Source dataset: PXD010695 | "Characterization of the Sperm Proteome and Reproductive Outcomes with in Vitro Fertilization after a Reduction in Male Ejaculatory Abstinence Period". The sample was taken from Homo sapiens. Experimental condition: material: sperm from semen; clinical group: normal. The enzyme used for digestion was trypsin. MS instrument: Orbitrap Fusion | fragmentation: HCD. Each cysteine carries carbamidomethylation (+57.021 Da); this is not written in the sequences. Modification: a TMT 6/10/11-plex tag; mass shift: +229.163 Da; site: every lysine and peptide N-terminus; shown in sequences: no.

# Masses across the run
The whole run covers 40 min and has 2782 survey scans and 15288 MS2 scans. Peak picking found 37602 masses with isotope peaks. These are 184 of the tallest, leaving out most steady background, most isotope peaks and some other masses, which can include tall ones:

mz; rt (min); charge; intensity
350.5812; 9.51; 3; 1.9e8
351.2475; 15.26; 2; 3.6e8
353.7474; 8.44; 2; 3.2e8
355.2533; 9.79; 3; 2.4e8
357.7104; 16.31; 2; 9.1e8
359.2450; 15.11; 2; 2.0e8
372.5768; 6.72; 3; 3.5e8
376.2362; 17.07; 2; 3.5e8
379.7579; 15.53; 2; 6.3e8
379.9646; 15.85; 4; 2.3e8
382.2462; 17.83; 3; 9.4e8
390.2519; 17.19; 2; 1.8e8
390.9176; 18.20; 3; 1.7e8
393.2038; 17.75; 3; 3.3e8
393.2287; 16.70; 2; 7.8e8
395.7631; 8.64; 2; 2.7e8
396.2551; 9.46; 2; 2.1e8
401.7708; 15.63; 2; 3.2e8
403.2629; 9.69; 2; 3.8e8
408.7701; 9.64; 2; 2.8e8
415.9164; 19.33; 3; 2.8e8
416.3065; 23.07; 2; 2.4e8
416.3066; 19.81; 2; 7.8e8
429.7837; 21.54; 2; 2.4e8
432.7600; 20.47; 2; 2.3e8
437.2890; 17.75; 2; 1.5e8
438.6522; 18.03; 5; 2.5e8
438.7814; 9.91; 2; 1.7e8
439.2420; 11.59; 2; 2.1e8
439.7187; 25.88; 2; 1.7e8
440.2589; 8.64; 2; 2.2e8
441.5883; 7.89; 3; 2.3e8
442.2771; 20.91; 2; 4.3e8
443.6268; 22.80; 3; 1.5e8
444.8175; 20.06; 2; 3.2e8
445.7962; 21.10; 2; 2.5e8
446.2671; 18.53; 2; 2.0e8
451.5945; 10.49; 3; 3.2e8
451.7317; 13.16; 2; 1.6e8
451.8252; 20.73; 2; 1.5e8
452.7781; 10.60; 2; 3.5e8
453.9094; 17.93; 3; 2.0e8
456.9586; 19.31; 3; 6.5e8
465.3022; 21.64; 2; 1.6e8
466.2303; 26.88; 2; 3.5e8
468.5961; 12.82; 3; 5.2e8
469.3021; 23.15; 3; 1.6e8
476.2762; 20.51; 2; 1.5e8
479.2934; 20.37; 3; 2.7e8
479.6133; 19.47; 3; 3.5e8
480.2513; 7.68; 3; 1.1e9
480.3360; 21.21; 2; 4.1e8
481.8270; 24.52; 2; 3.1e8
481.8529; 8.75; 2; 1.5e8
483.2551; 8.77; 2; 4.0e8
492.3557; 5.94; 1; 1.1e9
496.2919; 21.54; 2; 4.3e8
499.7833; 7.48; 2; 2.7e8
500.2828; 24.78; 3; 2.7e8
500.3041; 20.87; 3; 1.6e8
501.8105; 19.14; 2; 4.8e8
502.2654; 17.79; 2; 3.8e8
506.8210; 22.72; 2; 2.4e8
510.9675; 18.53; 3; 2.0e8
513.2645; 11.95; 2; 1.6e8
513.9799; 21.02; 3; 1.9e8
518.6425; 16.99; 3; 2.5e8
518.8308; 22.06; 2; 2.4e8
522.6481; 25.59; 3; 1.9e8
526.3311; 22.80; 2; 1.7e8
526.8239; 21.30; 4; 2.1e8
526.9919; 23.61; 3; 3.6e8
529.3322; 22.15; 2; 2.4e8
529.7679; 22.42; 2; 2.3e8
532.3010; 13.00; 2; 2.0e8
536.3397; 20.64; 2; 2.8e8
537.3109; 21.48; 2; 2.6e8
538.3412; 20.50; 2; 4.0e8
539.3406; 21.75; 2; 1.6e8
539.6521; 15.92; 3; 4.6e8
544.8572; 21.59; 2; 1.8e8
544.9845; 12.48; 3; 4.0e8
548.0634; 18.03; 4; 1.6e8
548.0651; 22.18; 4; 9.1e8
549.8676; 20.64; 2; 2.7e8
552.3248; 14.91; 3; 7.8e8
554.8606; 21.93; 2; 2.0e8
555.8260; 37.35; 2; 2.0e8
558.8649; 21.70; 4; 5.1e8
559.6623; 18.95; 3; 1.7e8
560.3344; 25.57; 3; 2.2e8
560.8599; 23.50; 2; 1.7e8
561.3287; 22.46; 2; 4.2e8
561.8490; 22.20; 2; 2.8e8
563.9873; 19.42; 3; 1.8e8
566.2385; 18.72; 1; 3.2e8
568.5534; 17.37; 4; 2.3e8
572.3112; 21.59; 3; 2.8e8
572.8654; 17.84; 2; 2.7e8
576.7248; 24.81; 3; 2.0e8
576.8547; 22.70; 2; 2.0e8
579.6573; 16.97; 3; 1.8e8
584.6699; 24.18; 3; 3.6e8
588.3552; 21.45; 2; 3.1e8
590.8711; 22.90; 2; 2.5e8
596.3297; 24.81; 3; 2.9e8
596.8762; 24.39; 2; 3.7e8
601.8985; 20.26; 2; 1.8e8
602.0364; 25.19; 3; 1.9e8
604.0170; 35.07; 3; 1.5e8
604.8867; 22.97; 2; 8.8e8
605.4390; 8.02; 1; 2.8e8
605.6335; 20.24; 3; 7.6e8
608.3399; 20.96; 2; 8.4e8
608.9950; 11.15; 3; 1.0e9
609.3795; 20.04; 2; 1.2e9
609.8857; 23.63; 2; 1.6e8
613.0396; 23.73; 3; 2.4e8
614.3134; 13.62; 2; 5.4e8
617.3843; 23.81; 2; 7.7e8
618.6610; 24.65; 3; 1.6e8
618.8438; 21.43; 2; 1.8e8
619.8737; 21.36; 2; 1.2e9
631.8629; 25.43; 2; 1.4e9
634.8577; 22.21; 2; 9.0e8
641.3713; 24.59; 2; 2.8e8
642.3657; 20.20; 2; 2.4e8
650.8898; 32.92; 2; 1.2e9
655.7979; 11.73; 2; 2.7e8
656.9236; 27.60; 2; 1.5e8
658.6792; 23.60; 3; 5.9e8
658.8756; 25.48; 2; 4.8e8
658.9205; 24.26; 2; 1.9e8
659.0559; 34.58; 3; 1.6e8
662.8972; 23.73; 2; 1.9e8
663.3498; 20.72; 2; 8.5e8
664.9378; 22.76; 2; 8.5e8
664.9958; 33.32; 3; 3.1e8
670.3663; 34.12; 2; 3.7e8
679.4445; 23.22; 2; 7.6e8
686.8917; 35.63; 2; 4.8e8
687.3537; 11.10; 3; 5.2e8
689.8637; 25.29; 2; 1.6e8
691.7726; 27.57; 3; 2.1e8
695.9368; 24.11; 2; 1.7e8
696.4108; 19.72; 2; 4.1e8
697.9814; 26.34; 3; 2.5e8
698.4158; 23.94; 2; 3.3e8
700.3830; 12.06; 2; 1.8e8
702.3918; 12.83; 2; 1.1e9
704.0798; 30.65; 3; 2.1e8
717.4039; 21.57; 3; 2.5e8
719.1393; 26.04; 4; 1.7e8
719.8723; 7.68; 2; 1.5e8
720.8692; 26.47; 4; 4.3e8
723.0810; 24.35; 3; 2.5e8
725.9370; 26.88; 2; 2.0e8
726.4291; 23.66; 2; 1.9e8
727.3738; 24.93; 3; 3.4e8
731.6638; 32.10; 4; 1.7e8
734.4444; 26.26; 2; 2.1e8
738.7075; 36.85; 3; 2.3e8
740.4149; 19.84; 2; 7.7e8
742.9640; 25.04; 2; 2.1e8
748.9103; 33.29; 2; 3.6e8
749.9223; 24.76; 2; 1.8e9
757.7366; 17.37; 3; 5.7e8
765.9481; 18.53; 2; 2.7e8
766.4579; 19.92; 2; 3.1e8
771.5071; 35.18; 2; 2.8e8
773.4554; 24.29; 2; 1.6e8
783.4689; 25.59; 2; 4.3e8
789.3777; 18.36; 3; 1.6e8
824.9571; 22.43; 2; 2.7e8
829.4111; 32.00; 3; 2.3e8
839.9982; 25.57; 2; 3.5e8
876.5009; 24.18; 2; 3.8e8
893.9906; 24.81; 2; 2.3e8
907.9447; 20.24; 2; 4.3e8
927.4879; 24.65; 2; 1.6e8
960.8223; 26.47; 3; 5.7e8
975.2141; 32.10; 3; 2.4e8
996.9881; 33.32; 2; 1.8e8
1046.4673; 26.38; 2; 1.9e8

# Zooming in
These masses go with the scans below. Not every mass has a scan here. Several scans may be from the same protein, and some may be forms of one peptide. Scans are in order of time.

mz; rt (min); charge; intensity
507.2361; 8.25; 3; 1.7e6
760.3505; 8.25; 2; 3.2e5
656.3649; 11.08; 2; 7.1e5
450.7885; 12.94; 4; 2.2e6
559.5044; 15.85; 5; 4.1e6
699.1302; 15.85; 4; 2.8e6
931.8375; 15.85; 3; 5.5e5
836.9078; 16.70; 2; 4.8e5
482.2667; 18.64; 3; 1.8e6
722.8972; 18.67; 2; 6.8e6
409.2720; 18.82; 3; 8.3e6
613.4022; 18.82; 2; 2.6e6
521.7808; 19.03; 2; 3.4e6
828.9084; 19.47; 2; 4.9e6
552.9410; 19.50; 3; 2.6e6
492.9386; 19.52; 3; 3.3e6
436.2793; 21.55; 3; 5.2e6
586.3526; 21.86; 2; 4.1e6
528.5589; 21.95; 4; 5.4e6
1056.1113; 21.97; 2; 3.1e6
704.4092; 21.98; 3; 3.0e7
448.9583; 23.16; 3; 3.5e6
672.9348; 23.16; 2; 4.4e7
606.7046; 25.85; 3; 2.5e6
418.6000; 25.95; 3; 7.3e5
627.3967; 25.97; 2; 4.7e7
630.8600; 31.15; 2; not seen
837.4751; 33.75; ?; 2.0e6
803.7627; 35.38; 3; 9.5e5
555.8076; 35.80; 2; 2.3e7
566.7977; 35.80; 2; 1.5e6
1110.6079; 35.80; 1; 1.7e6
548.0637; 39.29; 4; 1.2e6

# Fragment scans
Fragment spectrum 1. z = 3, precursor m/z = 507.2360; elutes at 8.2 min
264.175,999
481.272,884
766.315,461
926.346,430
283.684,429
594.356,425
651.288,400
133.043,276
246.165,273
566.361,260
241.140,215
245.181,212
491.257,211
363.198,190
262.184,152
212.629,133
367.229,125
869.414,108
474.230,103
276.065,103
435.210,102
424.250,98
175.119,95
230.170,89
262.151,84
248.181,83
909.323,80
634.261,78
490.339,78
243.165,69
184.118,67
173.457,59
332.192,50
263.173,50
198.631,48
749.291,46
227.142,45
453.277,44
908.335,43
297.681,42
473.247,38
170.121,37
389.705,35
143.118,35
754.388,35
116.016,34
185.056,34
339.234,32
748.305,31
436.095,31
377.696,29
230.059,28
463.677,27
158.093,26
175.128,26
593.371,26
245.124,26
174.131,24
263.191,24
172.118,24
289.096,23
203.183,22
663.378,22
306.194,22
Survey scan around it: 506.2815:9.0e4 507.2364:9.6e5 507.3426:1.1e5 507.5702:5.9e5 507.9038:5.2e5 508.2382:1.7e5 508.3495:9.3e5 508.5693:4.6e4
Rank 1: HGGICDCQTSR
Confidence in the match: 0.99
From: Mitochondrial-processing peptidase subunit alpha (PMPCA, Q10713)
Peak labels: 133.043 imm. C(cam), 158.093 y(1)-NH3, 175.119 y(1), 184.118 b(1) 2+, 212.629 b(2) 2+, 230.170 intact tag, 241.140 b(3) 2+, 245.124 y(2)-NH3, 262.151 y(2), 276.065 CD internal, 289.096 CQ internal, 297.681 b(4) 2+, 339.234 a(1), 363.198 y(3), 367.229 b(1), 377.696 b(5) 2+, 424.250 b(2), 435.210 b(6) 2+, 436.095 CDC internal, 453.277 a(3), 463.677 y(7) 2+, 473.247 y(4)-H2O, 474.230 y(4)-NH3, 481.272 b(3), 491.257 y(4), 566.361 a(4), 594.356 b(4), 634.261 y(5)-NH3, 651.288 y(5), 748.305 y(6)-H2O, 749.291 y(6)-NH3, 754.388 b(5), 766.315 y(6), 869.414 b(6), 908.335 y(7)-H2O, 909.323 y(7)-NH3, 926.346 y(7)

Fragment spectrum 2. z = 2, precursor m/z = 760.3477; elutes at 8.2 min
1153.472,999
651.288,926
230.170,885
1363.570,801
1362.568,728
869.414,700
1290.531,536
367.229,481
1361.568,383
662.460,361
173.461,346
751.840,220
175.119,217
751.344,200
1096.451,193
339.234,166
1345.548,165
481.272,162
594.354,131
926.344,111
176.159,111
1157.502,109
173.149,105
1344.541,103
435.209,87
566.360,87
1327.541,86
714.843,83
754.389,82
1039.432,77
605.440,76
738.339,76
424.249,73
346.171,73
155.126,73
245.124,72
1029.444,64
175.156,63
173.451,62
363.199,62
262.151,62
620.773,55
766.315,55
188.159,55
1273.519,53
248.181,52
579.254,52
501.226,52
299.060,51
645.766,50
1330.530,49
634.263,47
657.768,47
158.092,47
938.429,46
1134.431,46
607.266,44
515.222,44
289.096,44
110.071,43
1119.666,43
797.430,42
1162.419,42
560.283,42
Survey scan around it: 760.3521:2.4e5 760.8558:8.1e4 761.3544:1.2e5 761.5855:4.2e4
The same neutral mass as scan 1, at another charge and at about the same time. Recurring here: that scan's b(6), b(6) 2+, y(1), y(2), y(3), y(5), y(6) and y(7).
Rank 1: HGGICDCQTSR
Confidence in the match: 0.99
From: Mitochondrial-processing peptidase subunit alpha (PMPCA, Q10713)
Peak labels: 110.071 imm. H, 158.092 y(1)-NH3, 175.119 y(1), 230.170 intact tag, 245.124 y(2)-NH3, 262.151 y(2), 289.096 CQ internal, 339.234 a(1), 346.171 y(3)-NH3, 363.199 y(3), 367.229 b(1), 424.249 b(2), 435.209 b(6) 2+, 481.272 b(3), 515.222 b(7) 2+, 566.360 a(4), 579.254 b(8) 2+, 594.354 b(4), 620.773 b(9)-H2O 2+, 634.263 y(5)-NH3, 651.288 y(5), 751.344 precursor-H2O 2+, 751.840 precursor-NH3 2+, 754.389 b(5), 766.315 y(6), 869.414 b(6), 926.344 y(7), 1029.444 b(7), 1039.432 y(8), 1096.451 y(9), 1153.472 y(10), 1157.502 b(8)

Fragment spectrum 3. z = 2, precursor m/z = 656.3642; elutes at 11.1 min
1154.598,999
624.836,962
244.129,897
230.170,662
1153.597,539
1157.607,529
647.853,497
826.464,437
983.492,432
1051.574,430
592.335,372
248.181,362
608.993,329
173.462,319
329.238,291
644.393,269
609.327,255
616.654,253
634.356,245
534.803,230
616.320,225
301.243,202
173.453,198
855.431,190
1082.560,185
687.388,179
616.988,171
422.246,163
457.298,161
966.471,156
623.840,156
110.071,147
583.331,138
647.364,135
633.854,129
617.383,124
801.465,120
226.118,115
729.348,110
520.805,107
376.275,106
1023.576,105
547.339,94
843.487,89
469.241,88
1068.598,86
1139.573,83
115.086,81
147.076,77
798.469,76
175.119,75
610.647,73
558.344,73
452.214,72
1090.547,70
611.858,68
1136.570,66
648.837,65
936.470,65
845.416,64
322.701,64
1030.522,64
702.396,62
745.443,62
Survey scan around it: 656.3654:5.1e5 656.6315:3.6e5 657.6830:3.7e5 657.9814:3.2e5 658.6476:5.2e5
Rank 1: VQTERPQPQ
Confidence in the match: 0.99
From: Dynactin subunit 6 (DCTN6, O00399)
Peak labels: 147.076 y(1), 226.118 y(2)-H2O, 230.170 intact tag, 244.129 y(2), 301.243 a(1), 329.238 b(1), 422.246 b(5) 2+, 452.214 y(4)-NH3, 457.298 b(2), 469.241 y(4), 534.803 b(7) 2+, 558.344 b(3), 583.331 b(8) 2+, 647.364 precursor-H2O 2+, 647.853 precursor-NH3 2+, 687.388 b(4), 826.464 b(5)-NH3, 843.487 b(5), 855.431 y(7), 966.471 y(8)-NH3, 983.492 y(8), 1051.574 b(7)-NH3, 1068.598 b(7)

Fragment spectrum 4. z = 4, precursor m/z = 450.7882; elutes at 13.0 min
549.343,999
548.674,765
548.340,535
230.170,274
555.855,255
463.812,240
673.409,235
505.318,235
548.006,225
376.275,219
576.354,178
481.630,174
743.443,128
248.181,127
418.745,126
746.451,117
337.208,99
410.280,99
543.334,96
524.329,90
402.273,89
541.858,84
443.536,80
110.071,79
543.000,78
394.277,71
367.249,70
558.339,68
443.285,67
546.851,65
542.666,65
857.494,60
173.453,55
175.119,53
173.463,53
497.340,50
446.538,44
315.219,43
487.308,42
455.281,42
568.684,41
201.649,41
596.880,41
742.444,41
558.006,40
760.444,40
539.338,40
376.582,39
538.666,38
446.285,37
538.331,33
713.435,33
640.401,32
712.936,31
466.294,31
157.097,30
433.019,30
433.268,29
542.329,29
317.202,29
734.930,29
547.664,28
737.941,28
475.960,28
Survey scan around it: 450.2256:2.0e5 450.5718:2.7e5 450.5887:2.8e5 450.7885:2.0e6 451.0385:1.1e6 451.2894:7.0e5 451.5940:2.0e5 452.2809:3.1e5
Rank 1: SIKRPSPAEK
Confidence in the match: 0.99
From: Echinoderm microtubule-associated protein-like 4 (EML4, Q9HC35)
Peak labels: 230.170 intact tag, 315.219 b(4) 3+, 317.202 b(1), 337.208 y(4) 2+, 376.275 y(1), 376.582 b(6) 3+, 394.277 b(3) 2+, 446.285 precursor-H2O 4+, 446.538 precursor-H2O 4+ 13C, 463.812 b(4)-NH3 2+, 487.308 y(2)-H2O, 505.318 y(2), 555.855 b(6)-NH3 2+, 576.354 y(3), 673.409 y(4), 712.936 b(9) 2+, 713.435 b(9) 2+ 13C, 760.444 y(5), 857.494 y(6)

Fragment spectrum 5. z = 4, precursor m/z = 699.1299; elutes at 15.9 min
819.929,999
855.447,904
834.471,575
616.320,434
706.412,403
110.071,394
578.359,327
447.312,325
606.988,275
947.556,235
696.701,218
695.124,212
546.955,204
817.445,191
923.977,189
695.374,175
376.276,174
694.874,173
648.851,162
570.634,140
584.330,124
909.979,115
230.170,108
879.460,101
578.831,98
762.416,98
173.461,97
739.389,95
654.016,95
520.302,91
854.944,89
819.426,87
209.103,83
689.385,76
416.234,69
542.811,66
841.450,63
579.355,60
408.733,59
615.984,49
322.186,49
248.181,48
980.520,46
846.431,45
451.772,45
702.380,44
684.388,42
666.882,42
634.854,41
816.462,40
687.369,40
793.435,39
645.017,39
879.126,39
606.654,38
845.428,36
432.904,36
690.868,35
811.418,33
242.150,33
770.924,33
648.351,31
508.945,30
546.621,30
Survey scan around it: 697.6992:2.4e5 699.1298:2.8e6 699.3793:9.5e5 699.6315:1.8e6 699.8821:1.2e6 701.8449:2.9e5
Rank 1: ADKEHQEVQDAHIQQMAK
Confidence in the match: 0.99
From: Cilia- and flagella- associated protein 210 (CFAP210, Q0VFZ6)
Peak labels: 110.071 imm. H, 209.103 AH internal, 230.170 intact tag, 242.150 IQ internal, 322.186 AHI internal, 376.276 y(1), 416.234 b(2), 432.904 b(7) 3+, 447.312 y(2), 451.772 b(4) 2+, 520.302 b(5) 2+, 542.811 y(7) 2+, 546.955 b(10) 3+, 570.634 b(11) 3+, 578.359 y(3), 584.330 b(6) 2+, 616.320 b(12) 3+, 648.851 b(7) 2+, 654.016 b(13) 3+, 689.385 y(4)-NH3, 690.868 y(10)-H2O 2+, 694.874 precursor-NH3 4+, 695.124 precursor-NH3 4+ 13C, 695.374 precursor-NH3 4+ 13C2, 696.701 b(14) 3+, 706.412 y(4), 739.389 b(15) 3+, 762.416 b(9) 2+, 793.435 y(16) 3+, 811.418 b(10)-NH3 2+, 817.445 y(5)-NH3, 819.929 b(10) 2+, 834.471 y(5), 855.447 b(11) 2+, 923.977 b(12) 2+, 947.556 y(6), 980.520 b(13) 2+

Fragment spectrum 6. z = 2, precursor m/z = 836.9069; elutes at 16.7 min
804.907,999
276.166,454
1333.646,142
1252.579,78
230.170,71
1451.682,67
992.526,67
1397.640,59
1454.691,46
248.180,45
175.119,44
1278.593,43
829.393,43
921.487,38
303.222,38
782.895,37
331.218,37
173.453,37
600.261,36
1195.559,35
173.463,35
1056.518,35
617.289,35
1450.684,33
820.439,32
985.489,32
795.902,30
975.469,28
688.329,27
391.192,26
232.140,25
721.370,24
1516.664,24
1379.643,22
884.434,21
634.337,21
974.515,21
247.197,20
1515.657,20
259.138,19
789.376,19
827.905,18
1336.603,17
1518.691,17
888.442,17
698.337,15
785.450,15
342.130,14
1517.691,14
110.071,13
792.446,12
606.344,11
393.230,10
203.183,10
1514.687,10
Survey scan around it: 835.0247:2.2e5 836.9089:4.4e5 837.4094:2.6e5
Rank 1: TM[Oxidation]GYSVTAPEDTR
Confidence in the match: 0.99
From: Phosphomannomutase 2 (PMM2, O15305)
Peak labels: 175.119 y(1), 230.170 intact tag, 259.138 y(2)-NH3, 276.166 y(2), 303.222 a(1), 331.218 b(1), 342.130 PED internal, 391.192 y(3), 600.261 y(5)-NH3, 617.289 y(5), 634.337 b(4)-CH4SO, 688.329 y(6), 698.337 b(4), 721.370 b(5)-CH4SO, 789.376 y(7), 804.907 precursor-CH4SO 2+, 820.439 b(6)-CH4SO, 827.905 precursor-H2O 2+, 884.434 b(6), 888.442 y(8), 921.487 b(7)-CH4SO, 975.469 y(9), 985.489 b(7), 992.526 b(8)-CH4SO, 1056.518 b(8), 1195.559 y(11), 1278.593 y(12)-CH4SO, 1333.646 b(11)-CH4SO, 1379.643 b(11)-H2O, 1397.640 b(11)

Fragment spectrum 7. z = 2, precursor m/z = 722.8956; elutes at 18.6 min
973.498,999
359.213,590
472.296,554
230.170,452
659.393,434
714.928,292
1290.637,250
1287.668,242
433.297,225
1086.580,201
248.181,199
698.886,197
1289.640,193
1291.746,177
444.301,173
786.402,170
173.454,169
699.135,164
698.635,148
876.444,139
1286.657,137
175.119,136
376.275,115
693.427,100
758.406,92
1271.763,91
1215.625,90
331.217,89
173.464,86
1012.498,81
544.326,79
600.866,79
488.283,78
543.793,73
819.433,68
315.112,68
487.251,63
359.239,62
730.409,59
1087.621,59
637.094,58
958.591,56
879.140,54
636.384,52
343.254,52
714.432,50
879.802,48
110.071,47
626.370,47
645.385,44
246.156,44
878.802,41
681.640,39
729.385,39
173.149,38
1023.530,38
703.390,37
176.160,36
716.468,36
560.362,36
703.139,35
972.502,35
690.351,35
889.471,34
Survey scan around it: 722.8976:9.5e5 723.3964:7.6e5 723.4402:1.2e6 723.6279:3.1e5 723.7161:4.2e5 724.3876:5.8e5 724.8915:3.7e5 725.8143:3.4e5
Rank 1: ELPGCPEGK
Confidence in the match: 0.99
From: SPARC-related modular calcium-binding protein 1 (SMOC1, Q9H4F8)
Peak labels: 230.170 intact tag, 315.112 PGC internal, 331.217 a(1), 359.213 b(1), 376.275 y(1), 433.297 y(2), 444.301 a(2), 472.296 b(2), 487.251 y(7) 2+, 543.793 y(8) 2+, 544.326 y(3)-H2O, 626.370 b(4), 659.393 y(4), 758.406 a(5), 786.402 b(5), 876.444 y(6), 973.498 y(7), 1012.498 b(7), 1086.580 y(8)

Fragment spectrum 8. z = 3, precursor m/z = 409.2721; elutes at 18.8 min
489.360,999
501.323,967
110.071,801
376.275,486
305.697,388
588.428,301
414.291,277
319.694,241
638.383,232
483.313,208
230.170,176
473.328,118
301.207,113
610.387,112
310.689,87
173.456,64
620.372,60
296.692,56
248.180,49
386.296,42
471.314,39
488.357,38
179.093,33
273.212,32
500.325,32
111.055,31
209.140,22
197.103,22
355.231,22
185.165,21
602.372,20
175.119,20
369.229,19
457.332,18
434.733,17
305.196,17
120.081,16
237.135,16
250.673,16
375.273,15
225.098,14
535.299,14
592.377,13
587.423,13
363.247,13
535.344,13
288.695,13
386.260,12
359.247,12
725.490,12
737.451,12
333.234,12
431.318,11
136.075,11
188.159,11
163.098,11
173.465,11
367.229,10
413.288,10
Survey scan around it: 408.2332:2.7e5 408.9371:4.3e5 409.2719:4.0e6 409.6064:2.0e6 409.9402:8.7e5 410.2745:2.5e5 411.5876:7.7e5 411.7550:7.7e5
Rank 1: ALSHVLK
Confidence in the match: 0.99
From: OTU domain-containing protein 6A (OTUD6A, Q7L8S5)
Peak labels: 110.071 imm. H, 197.103 SH-CO internal, 209.140 HV-CO internal, 225.098 SH internal, 230.170 intact tag, 237.135 HV internal, 273.212 a(1), 301.207 b(1), 310.689 b(4)-H2O 2+, 319.694 b(4) 2+, 359.247 y(1)-NH3, 363.247 y(4) 2+, 369.229 b(5) 2+, 376.275 y(1), 386.296 a(2), 414.291 b(2), 473.328 a(3), 483.313 b(3)-H2O, 489.360 y(2), 501.323 b(3), 588.428 y(3), 610.387 a(4), 620.372 b(4)-H2O, 638.383 b(4), 725.490 y(4), 737.451 b(5)

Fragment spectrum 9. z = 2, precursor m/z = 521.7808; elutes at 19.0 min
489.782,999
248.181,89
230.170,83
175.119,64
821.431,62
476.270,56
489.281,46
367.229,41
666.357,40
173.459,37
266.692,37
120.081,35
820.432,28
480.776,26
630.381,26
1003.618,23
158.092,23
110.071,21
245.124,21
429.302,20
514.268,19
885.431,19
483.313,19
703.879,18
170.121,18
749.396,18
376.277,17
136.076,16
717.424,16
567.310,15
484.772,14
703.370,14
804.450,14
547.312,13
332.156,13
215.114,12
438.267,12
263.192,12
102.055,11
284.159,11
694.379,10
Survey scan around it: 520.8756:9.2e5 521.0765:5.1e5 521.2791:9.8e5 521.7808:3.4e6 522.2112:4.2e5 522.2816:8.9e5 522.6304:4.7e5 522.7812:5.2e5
Rank 1: M[Oxidation]GIFSSR
Confidence in the match: 0.90
From: Dolichyl-phosphate beta-glucosyltransferase (ALG5, Q9Y673)
Peak labels: 120.081 imm. F, 158.092 y(1)-NH3, 175.119 y(1), 230.170 intact tag, 245.124 y(2)-NH3, 332.156 y(3)-NH3, 483.313 b(3)-CH4SO, 489.782 precursor-CH4SO 2+, 547.312 b(3), 630.381 b(4)-CH4SO, 666.357 y(6), 694.379 b(4), 804.450 b(6)-CH4SO

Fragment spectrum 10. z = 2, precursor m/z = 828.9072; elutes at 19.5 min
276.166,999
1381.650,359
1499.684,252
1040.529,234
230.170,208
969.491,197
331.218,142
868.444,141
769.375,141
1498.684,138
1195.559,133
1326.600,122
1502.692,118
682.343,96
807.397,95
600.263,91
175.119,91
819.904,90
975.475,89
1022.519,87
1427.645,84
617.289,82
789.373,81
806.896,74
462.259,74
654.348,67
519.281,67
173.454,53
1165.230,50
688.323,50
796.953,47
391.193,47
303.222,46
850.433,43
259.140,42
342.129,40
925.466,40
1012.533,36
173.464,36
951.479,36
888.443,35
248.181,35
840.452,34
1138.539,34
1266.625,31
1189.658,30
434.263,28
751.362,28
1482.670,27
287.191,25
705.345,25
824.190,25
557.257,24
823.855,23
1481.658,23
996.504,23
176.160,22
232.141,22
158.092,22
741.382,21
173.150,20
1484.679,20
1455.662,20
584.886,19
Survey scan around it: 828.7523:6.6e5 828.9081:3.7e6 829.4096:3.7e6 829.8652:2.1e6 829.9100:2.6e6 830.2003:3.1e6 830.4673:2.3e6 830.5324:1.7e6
Against scan 6, this peptide measures about 16.00 Da lighter. Shared peaks include that scan's y(2), y(3), y(5), y(6), y(7), y(8), y(9) and y(11). Shifted by that mass: scan 6's b(4) to 682.343, b(6) to 868.444, b(7) to 969.491, b(8) to 1040.529, b(11) to 1381.650.
Rank 1: TMGYSVTAPEDTR
Confidence in the match: 0.99
From: Phosphomannomutase 2 (PMM2, O15305)
Peak labels: 158.092 y(1)-NH3, 175.119 y(1), 230.170 intact tag, 259.140 y(2)-NH3, 276.166 y(2), 303.222 a(1), 331.218 b(1), 342.129 PED internal, 391.193 y(3), 434.263 a(2), 462.259 b(2), 519.281 b(3), 600.263 y(5)-NH3, 617.289 y(5), 654.348 a(4), 682.343 b(4), 688.323 y(6), 741.382 a(5), 751.362 b(5)-H2O, 769.375 b(5), 789.373 y(7), 819.904 precursor-H2O 2+, 840.452 a(6), 850.433 b(6)-H2O, 868.444 b(6), 888.443 y(8), 951.479 b(7)-H2O, 969.491 b(7), 975.475 y(9), 1012.533 a(8), 1022.519 b(8)-H2O, 1040.529 b(8), 1138.539 y(10), 1195.559 y(11), 1266.625 b(10), 1326.600 y(12), 1381.650 b(11)

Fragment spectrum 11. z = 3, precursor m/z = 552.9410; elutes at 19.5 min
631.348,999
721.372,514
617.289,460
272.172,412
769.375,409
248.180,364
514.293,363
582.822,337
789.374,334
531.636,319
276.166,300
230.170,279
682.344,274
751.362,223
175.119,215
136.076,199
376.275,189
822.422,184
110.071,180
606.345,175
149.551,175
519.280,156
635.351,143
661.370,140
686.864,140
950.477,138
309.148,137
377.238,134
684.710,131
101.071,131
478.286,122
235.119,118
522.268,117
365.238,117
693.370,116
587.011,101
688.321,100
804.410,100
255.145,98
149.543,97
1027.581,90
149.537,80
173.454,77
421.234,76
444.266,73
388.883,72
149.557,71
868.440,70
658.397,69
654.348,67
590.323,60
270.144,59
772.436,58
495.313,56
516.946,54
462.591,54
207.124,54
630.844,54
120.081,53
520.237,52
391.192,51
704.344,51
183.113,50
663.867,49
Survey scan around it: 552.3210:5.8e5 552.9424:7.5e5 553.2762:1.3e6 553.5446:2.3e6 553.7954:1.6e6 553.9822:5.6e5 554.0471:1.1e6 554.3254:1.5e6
Same neutral mass as scan 10, in a different charge state and at about the same time. Shared peaks include scan 10's b(5), b(6), y(1), y(2), y(3), y(5), y(6) and y(7).
Rank 1: TMGYSVTAPEDTR
Confidence in the match: 0.99
From: Phosphomannomutase 2 (PMM2, O15305)
Peak labels: 136.076 imm. Y, 175.119 y(1), 230.170 intact tag, 270.144 TAP internal, 276.166 y(2), 309.148 y(5) 2+, 391.192 y(3), 519.280 b(3), 520.237 y(4), 617.289 y(5), 654.348 a(4), 682.344 b(4), 688.321 y(6), 751.362 b(5)-H2O, 769.375 b(5), 789.374 y(7), 868.440 b(6)

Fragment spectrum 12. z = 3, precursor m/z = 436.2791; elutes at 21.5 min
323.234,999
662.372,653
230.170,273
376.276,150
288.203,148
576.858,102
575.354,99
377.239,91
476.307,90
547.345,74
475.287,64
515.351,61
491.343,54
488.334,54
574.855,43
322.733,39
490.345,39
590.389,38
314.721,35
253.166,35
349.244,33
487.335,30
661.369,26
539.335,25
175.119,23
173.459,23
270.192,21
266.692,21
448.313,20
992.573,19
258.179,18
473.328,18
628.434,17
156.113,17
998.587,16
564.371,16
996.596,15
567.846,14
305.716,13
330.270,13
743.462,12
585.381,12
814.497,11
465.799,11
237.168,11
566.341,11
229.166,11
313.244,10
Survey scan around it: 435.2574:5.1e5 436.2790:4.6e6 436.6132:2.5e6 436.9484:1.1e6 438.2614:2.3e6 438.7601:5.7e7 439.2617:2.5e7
Rank 1: FVADLRK
Confidence in the match: 0.99
From: Phosphomannomutase 2 (PMM2, O15305)
Peak labels: 230.170 intact tag, 258.179 y(2)-NH3 2+, 266.692 y(2) 2+, 270.192 LR internal, 314.721 y(3)-NH3 2+, 323.234 y(3) 2+, 349.244 a(1), 376.276 y(1), 377.239 b(1), 448.313 a(2), 465.799 y(6) 2+, 476.307 b(2), 515.351 y(2)-NH3, 547.345 b(3), 628.434 y(3)-NH3, 662.372 b(4), 743.462 y(4)-NH3, 814.497 y(5)-NH3

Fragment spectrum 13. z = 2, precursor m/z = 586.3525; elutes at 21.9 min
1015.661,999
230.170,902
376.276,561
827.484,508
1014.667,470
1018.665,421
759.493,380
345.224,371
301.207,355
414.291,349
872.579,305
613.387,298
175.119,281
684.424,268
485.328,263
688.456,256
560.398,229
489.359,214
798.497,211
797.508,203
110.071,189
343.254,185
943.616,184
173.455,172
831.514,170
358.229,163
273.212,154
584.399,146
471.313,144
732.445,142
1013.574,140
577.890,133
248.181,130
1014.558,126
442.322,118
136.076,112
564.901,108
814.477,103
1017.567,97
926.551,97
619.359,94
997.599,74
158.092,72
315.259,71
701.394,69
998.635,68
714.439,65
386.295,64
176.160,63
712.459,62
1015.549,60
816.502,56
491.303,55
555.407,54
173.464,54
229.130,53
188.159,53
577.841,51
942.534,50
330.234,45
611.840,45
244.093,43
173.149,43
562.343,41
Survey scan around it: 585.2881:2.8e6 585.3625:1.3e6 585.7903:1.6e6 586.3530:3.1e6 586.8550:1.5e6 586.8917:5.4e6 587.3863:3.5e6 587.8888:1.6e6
Rank 1: QLLQDVAR
Confidence in the match: 0.95
From: OTU domain-containing protein 6A (OTUD6A, Q7L8S5)
Peak labels: 158.092 y(1)-NH3, 175.119 y(1), 229.130 y(2)-NH3, 230.170 intact tag, 330.234 a(1), 345.224 y(3), 358.229 b(1), 471.313 b(2), 577.841 precursor-NH3 2+, 584.399 b(3), 701.394 y(6), 712.459 b(4), 814.477 y(7), 827.484 b(5), 926.551 b(6)

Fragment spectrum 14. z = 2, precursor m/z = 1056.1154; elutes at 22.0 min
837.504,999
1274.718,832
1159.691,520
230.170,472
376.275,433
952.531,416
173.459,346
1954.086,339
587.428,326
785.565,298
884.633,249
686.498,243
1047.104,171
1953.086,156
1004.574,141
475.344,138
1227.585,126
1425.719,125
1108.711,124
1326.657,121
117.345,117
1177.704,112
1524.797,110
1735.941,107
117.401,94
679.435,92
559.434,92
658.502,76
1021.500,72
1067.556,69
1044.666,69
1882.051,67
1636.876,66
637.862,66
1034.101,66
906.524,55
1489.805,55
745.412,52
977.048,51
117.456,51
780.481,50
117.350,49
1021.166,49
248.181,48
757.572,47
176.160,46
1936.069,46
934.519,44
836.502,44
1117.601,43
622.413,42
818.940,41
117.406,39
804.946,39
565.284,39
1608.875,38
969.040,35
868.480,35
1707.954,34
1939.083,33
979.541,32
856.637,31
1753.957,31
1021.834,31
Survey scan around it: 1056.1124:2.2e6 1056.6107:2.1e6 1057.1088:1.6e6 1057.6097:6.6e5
Rank 1: KVVVCDN[Deamidated]GTGFVK
Confidence in the match: 0.99
From: Actin-related protein 2 (ACTR2, P61160)
Peak labels: 230.170 intact tag, 376.275 y(1), 475.344 y(2), 559.434 a(1), 587.428 b(1), 622.413 y(3), 637.862 b(7) 2+, 658.502 a(2), 679.435 y(4), 686.498 b(2), 745.412 b(10) 2+, 757.572 a(3), 780.481 y(5), 785.565 b(3), 818.940 b(11) 2+, 837.504 y(6), 856.637 a(4), 868.480 b(12) 2+, 884.633 b(4), 934.519 y(7)-H2O, 952.531 y(7), 1044.666 b(5), 1047.104 precursor-H2O 2+, 1067.556 y(8), 1159.691 b(6), 1227.585 y(9), 1274.718 b(7), 1326.657 y(10), 1425.719 y(11), 1489.805 b(10), 1524.797 y(12), 1608.875 a(11), 1636.876 b(11), 1707.954 a(12), 1735.941 b(12)

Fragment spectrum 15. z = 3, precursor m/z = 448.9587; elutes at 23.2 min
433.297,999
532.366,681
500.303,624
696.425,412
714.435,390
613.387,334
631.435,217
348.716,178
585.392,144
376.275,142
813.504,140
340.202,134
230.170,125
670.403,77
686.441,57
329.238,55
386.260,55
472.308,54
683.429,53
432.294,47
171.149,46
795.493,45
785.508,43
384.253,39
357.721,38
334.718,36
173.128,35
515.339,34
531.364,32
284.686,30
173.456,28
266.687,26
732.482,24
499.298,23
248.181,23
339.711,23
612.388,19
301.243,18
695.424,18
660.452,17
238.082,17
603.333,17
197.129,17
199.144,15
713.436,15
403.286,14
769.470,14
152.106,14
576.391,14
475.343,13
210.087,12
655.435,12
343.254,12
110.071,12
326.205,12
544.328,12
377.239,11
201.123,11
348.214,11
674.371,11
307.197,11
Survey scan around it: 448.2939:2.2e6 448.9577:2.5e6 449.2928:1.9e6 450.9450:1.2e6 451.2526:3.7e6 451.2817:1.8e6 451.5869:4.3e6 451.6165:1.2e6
Rank 1: VGNLTVVGK
Confidence in the match: 0.99
From: Aspartate aminotransferase, cytoplasmic (GOT1, P17174)
Peak labels: 171.149 VV-CO internal, 173.128 TV-CO internal, 199.144 VV internal, 201.123 TV internal, 230.170 intact tag, 266.687 y(3) 2+, 301.243 a(1), 329.238 b(1), 376.275 y(1), 386.260 b(2), 433.297 y(2), 472.308 a(3), 500.303 b(3), 515.339 y(3)-NH3, 532.366 y(3), 585.392 a(4), 613.387 b(4), 631.435 y(4), 686.441 a(5), 696.425 b(5)-H2O, 714.435 b(5), 732.482 y(5), 785.508 a(6), 795.493 b(6)-H2O, 813.504 b(6)

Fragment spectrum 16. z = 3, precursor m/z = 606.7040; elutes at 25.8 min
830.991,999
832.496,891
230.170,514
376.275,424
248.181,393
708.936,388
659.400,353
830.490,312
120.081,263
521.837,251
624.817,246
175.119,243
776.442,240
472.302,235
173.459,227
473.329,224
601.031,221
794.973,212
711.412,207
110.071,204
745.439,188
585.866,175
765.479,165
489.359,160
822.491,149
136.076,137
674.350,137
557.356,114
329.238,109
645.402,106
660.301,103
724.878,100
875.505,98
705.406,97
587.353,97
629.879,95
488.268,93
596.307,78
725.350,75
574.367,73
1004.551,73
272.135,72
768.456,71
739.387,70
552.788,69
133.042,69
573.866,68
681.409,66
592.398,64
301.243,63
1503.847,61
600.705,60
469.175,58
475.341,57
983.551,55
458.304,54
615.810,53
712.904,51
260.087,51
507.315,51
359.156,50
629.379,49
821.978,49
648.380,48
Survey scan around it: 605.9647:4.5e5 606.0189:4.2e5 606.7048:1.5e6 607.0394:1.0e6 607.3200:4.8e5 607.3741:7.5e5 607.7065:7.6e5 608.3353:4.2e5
Rank 1: VQKEVAGFVLNR
Confidence in the match: 0.99
From: Lambda-crystallin homolog (CRYL1, Q9Y2S2)
Peak labels: 120.081 imm. F, 175.119 y(1), 230.170 intact tag, 272.135 y(2)-NH3, 301.243 a(1), 329.238 b(1), 472.302 b(4) 2+, 521.837 b(5) 2+, 557.356 b(6) 2+, 585.866 b(7) 2+, 600.705 precursor-H2O 3+, 601.031 precursor-NH3 3+, 648.380 y(5), 659.400 b(8) 2+, 681.409 y(10) 2+, 705.406 y(6), 708.936 b(9) 2+, 745.439 y(11) 2+, 765.479 b(10) 2+, 776.442 y(7), 822.491 b(11) 2+, 875.505 y(8), 1004.551 y(9)

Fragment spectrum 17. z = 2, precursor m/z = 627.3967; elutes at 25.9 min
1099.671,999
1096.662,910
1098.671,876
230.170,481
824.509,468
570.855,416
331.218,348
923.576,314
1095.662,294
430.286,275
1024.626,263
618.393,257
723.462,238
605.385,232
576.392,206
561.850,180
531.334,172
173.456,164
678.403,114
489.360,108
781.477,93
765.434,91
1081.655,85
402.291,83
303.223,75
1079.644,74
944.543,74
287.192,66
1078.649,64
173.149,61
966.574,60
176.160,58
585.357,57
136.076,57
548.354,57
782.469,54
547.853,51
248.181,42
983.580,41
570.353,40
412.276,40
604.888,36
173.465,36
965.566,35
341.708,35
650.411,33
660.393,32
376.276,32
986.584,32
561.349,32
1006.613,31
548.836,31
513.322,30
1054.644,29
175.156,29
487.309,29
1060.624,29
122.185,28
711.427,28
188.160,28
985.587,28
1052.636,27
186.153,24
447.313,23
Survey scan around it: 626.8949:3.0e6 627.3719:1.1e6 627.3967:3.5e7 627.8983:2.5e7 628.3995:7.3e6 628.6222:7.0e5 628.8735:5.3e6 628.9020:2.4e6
Rank 1: TVTFSKL
Confidence in the match: 0.99
From: Delta(3,5)-Delta(2,4)-dienoyl-CoA isomerase, mitochondrial (ECH1, Q13011)
Peak labels: 230.170 intact tag, 303.223 a(1), 331.218 b(1), 402.291 a(2), 412.276 b(2)-H2O, 430.286 b(2), 489.360 y(2), 513.322 b(3)-H2O, 531.334 b(3), 561.850 b(6) 2+, 576.392 y(3), 618.393 precursor-H2O 2+, 650.411 a(4), 660.393 b(4)-H2O, 678.403 b(4), 723.462 y(4), 765.434 b(5), 824.509 y(5), 923.576 y(6)

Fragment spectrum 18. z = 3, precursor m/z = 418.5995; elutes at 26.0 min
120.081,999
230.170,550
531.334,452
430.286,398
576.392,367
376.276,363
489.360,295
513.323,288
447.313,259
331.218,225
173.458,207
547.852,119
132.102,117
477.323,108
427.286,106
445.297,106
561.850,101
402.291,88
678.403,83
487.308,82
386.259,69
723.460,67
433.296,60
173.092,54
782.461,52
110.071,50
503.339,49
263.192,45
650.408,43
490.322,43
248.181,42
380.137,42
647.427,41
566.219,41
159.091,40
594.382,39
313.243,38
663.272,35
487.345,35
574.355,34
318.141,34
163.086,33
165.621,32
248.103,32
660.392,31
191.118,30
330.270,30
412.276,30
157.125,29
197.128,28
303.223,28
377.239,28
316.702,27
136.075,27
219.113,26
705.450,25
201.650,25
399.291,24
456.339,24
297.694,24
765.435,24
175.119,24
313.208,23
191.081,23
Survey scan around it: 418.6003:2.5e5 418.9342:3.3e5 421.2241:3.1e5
Same neutral mass as scan 17, at another charge and at about the same time. Shared peaks include scan 17's b(2), b(3), b(4), b(5), b(6) 2+, y(2), y(3) and y(4).
Rank 1: TVTFSKL
Confidence in the match: 0.99
From: Delta(3,5)-Delta(2,4)-dienoyl-CoA isomerase, mitochondrial (ECH1, Q13011)
Peak labels: 120.081 imm. F, 132.102 y(1), 230.170 intact tag, 303.223 a(1), 331.218 b(1), 402.291 a(2), 412.276 b(2)-H2O, 427.286 SK-H2O internal, 430.286 b(2), 445.297 SK internal, 489.360 y(2), 503.339 a(3), 513.323 b(3)-H2O, 531.334 b(3), 561.850 b(6) 2+, 576.392 y(3), 650.408 a(4), 660.392 b(4)-H2O, 678.403 b(4), 705.450 y(4)-H2O, 723.460 y(4), 765.435 b(5)

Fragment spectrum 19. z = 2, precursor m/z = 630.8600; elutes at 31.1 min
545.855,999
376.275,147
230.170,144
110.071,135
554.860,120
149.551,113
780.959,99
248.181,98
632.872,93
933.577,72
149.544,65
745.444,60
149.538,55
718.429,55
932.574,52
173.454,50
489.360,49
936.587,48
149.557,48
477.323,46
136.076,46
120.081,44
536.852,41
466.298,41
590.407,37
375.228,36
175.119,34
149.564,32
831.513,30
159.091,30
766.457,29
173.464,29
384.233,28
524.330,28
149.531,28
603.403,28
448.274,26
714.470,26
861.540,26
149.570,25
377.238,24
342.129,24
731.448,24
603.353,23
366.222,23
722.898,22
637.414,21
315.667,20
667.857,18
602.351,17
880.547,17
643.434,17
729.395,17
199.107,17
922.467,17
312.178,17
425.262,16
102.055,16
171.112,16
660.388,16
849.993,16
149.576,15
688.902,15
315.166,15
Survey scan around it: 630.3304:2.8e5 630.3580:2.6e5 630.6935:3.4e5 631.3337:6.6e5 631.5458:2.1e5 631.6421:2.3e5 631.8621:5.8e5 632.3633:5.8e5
Rank 1: unidentified

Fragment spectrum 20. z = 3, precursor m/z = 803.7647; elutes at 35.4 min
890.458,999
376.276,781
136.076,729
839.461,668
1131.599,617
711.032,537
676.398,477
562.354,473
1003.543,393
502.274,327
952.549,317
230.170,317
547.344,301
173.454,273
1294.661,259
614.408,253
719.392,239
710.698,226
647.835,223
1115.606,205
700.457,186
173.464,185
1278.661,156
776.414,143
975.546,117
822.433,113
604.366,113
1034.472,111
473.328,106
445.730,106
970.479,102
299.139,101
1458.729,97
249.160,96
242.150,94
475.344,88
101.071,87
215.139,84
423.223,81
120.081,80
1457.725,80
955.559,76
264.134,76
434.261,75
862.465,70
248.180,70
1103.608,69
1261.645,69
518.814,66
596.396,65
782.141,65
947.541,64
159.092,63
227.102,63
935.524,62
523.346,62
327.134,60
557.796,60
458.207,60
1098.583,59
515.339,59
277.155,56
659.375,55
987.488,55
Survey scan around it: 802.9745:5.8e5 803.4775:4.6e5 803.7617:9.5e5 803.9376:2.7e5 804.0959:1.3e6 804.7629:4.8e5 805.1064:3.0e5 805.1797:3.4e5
Rank 1: FGIGDGNLQYYLYNWK
Confidence in the match: 0.90
From: Glycylpeptide N-tetradecanoyltransferase 1 (NMT1, P30419)
Peak labels: 101.071 imm. Q, 120.081 imm. F, 136.076 imm. Y, 159.092 imm. W, 230.170 intact tag, 242.150 LQ internal, 249.160 YL-CO internal, 277.155 YL internal, 299.139 YY-CO internal, 327.134 YY internal, 376.276 y(1), 434.261 b(2), 547.344 b(3), 562.354 y(2), 604.366 b(4), 659.375 y(3)-NH3, 676.398 y(3), 719.392 b(5), 776.414 b(6), 822.433 y(4)-NH3, 839.461 y(4), 862.465 a(7), 890.458 b(7), 935.524 y(5)-NH3, 952.549 y(5), 975.546 a(8), 1003.543 b(8), 1098.583 y(6)-NH3, 1103.608 a(9), 1115.606 y(6), 1131.599 b(9), 1261.645 y(7)-NH3, 1278.661 y(7), 1294.661 b(10), 1457.725 b(11), 1458.729 b(11) 13C

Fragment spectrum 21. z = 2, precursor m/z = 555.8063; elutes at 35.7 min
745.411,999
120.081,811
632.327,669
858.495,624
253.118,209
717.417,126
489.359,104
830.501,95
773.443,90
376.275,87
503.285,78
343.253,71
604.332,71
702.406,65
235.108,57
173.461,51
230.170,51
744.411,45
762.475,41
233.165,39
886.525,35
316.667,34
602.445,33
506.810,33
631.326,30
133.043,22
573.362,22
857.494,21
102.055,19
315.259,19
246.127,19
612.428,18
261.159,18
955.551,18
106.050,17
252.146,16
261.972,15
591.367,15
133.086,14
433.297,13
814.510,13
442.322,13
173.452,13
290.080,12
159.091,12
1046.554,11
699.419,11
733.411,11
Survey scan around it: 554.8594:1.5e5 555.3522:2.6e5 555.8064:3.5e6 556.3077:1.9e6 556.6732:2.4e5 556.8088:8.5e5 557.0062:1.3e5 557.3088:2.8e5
Rank 1: ICELLFS
Confidence in the match: 0.99
From: Phosphomannomutase 2 (PMM2, O15305)
Peak labels: 102.055 imm. E, 106.050 y(1), 120.081 imm. F, 133.043 imm. C(cam), 230.170 intact tag, 233.165 LF-CO internal, 235.108 y(2)-H2O, 253.118 y(2), 261.159 LF internal, 290.080 CE internal, 315.259 a(1), 343.253 b(1), 503.285 b(2), 604.332 a(3), 632.327 b(3), 717.417 a(4), 745.411 b(4), 830.501 a(5), 858.495 b(5)

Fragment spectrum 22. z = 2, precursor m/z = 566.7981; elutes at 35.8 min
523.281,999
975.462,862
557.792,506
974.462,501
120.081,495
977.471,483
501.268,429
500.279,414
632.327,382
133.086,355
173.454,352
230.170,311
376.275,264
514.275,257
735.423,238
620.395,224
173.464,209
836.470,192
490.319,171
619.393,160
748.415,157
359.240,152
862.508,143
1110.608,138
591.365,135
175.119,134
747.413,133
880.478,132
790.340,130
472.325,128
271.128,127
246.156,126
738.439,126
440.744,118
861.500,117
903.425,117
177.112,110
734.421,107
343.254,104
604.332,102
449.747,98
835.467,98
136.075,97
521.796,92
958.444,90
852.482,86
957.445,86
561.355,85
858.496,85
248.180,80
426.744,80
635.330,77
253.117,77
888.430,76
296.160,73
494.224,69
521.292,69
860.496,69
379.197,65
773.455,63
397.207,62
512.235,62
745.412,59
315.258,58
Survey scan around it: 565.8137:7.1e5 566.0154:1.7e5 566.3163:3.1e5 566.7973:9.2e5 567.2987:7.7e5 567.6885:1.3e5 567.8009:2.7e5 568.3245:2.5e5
Rank 1: unknown

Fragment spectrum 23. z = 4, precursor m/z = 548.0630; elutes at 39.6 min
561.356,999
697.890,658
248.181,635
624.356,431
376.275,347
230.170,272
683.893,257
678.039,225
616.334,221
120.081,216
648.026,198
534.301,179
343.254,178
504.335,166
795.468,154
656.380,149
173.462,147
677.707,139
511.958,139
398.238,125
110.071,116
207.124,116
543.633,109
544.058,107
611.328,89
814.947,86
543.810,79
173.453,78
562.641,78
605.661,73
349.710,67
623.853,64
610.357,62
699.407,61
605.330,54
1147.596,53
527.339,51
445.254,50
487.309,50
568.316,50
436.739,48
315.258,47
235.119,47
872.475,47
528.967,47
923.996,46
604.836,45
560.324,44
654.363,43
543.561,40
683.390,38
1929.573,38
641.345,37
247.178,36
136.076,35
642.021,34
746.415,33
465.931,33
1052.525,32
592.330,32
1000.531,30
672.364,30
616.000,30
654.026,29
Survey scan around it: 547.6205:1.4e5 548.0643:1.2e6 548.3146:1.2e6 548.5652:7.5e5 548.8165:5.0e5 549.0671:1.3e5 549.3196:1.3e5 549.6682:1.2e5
Rank 1: unassigned

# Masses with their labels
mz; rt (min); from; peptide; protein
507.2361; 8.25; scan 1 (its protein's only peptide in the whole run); HGGICDCQTSR; PMPCA (rests on one peptide)
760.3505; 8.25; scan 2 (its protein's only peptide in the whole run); HGGICDCQTSR; PMPCA (rests on one peptide)
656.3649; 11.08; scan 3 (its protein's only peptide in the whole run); VQTERPQPQ; DCTN6 (rests on one peptide)
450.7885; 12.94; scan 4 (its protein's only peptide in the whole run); SIKRPSPAEK; EML4 (rests on one peptide)
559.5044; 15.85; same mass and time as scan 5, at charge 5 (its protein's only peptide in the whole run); ADKEHQEVQDAHIQQMAK; CFAP210 (rests on one peptide)
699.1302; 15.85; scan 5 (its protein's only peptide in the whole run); ADKEHQEVQDAHIQQMAK; CFAP210 (rests on one peptide)
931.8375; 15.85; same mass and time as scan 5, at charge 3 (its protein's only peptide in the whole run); ADKEHQEVQDAHIQQMAK; CFAP210 (rests on one peptide)
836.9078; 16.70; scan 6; TM[Oxidation]GYSVTAPEDTR; PMM2
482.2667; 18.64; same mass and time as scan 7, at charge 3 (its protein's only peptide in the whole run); ELPGCPEGK; SMOC1 (rests on one peptide)
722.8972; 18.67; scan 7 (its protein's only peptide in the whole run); ELPGCPEGK; SMOC1 (rests on one peptide)
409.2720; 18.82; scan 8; ALSHVLK; OTUD6A
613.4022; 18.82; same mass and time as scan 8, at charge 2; ALSHVLK; OTUD6A
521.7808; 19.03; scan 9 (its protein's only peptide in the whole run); M[Oxidation]GIFSSR; ALG5 (rests on one peptide)
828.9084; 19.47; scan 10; TMGYSVTAPEDTR; PMM2
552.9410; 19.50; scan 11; TMGYSVTAPEDTR; PMM2
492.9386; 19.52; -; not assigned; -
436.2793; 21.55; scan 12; FVADLRK; PMM2
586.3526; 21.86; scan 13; QLLQDVAR; OTUD6A
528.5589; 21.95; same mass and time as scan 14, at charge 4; KVVVCDN[Deamidated]GTGFVK; ACTR2
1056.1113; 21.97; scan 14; KVVVCDN[Deamidated]GTGFVK; ACTR2
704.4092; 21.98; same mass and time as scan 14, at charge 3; KVVVCDN[Deamidated]GTGFVK; ACTR2
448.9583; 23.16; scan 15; VGNLTVVGK; GOT1
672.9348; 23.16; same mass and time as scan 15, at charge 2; VGNLTVVGK; GOT1
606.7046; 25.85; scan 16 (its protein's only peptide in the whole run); VQKEVAGFVLNR; CRYL1 (rests on one peptide)
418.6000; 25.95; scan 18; TVTFSKL; ECH1
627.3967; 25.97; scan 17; TVTFSKL; ECH1
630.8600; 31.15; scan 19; not assigned; -
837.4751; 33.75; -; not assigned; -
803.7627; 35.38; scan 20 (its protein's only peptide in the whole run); FGIGDGNLQYYLYNWK; NMT1 (rests on one peptide)
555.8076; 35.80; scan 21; ICELLFS; PMM2
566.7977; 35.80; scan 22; not assigned; -
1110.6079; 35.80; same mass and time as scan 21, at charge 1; ICELLFS; PMM2
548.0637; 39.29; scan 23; not assigned; -

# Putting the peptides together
- Scans 6, 10, 11, 12 and 21: 3 peptides of Phosphomannomutase 2 (PMM2, O15305). These scans cover residues 157-163, 226-238 and 240-246 of its 246 residues.
- Scans 8 and 13: 2 peptides of OTU domain-containing protein 6A (OTUD6A, Q7L8S5). These scans cover residues 43-50 and 224-230 of its 288 residues.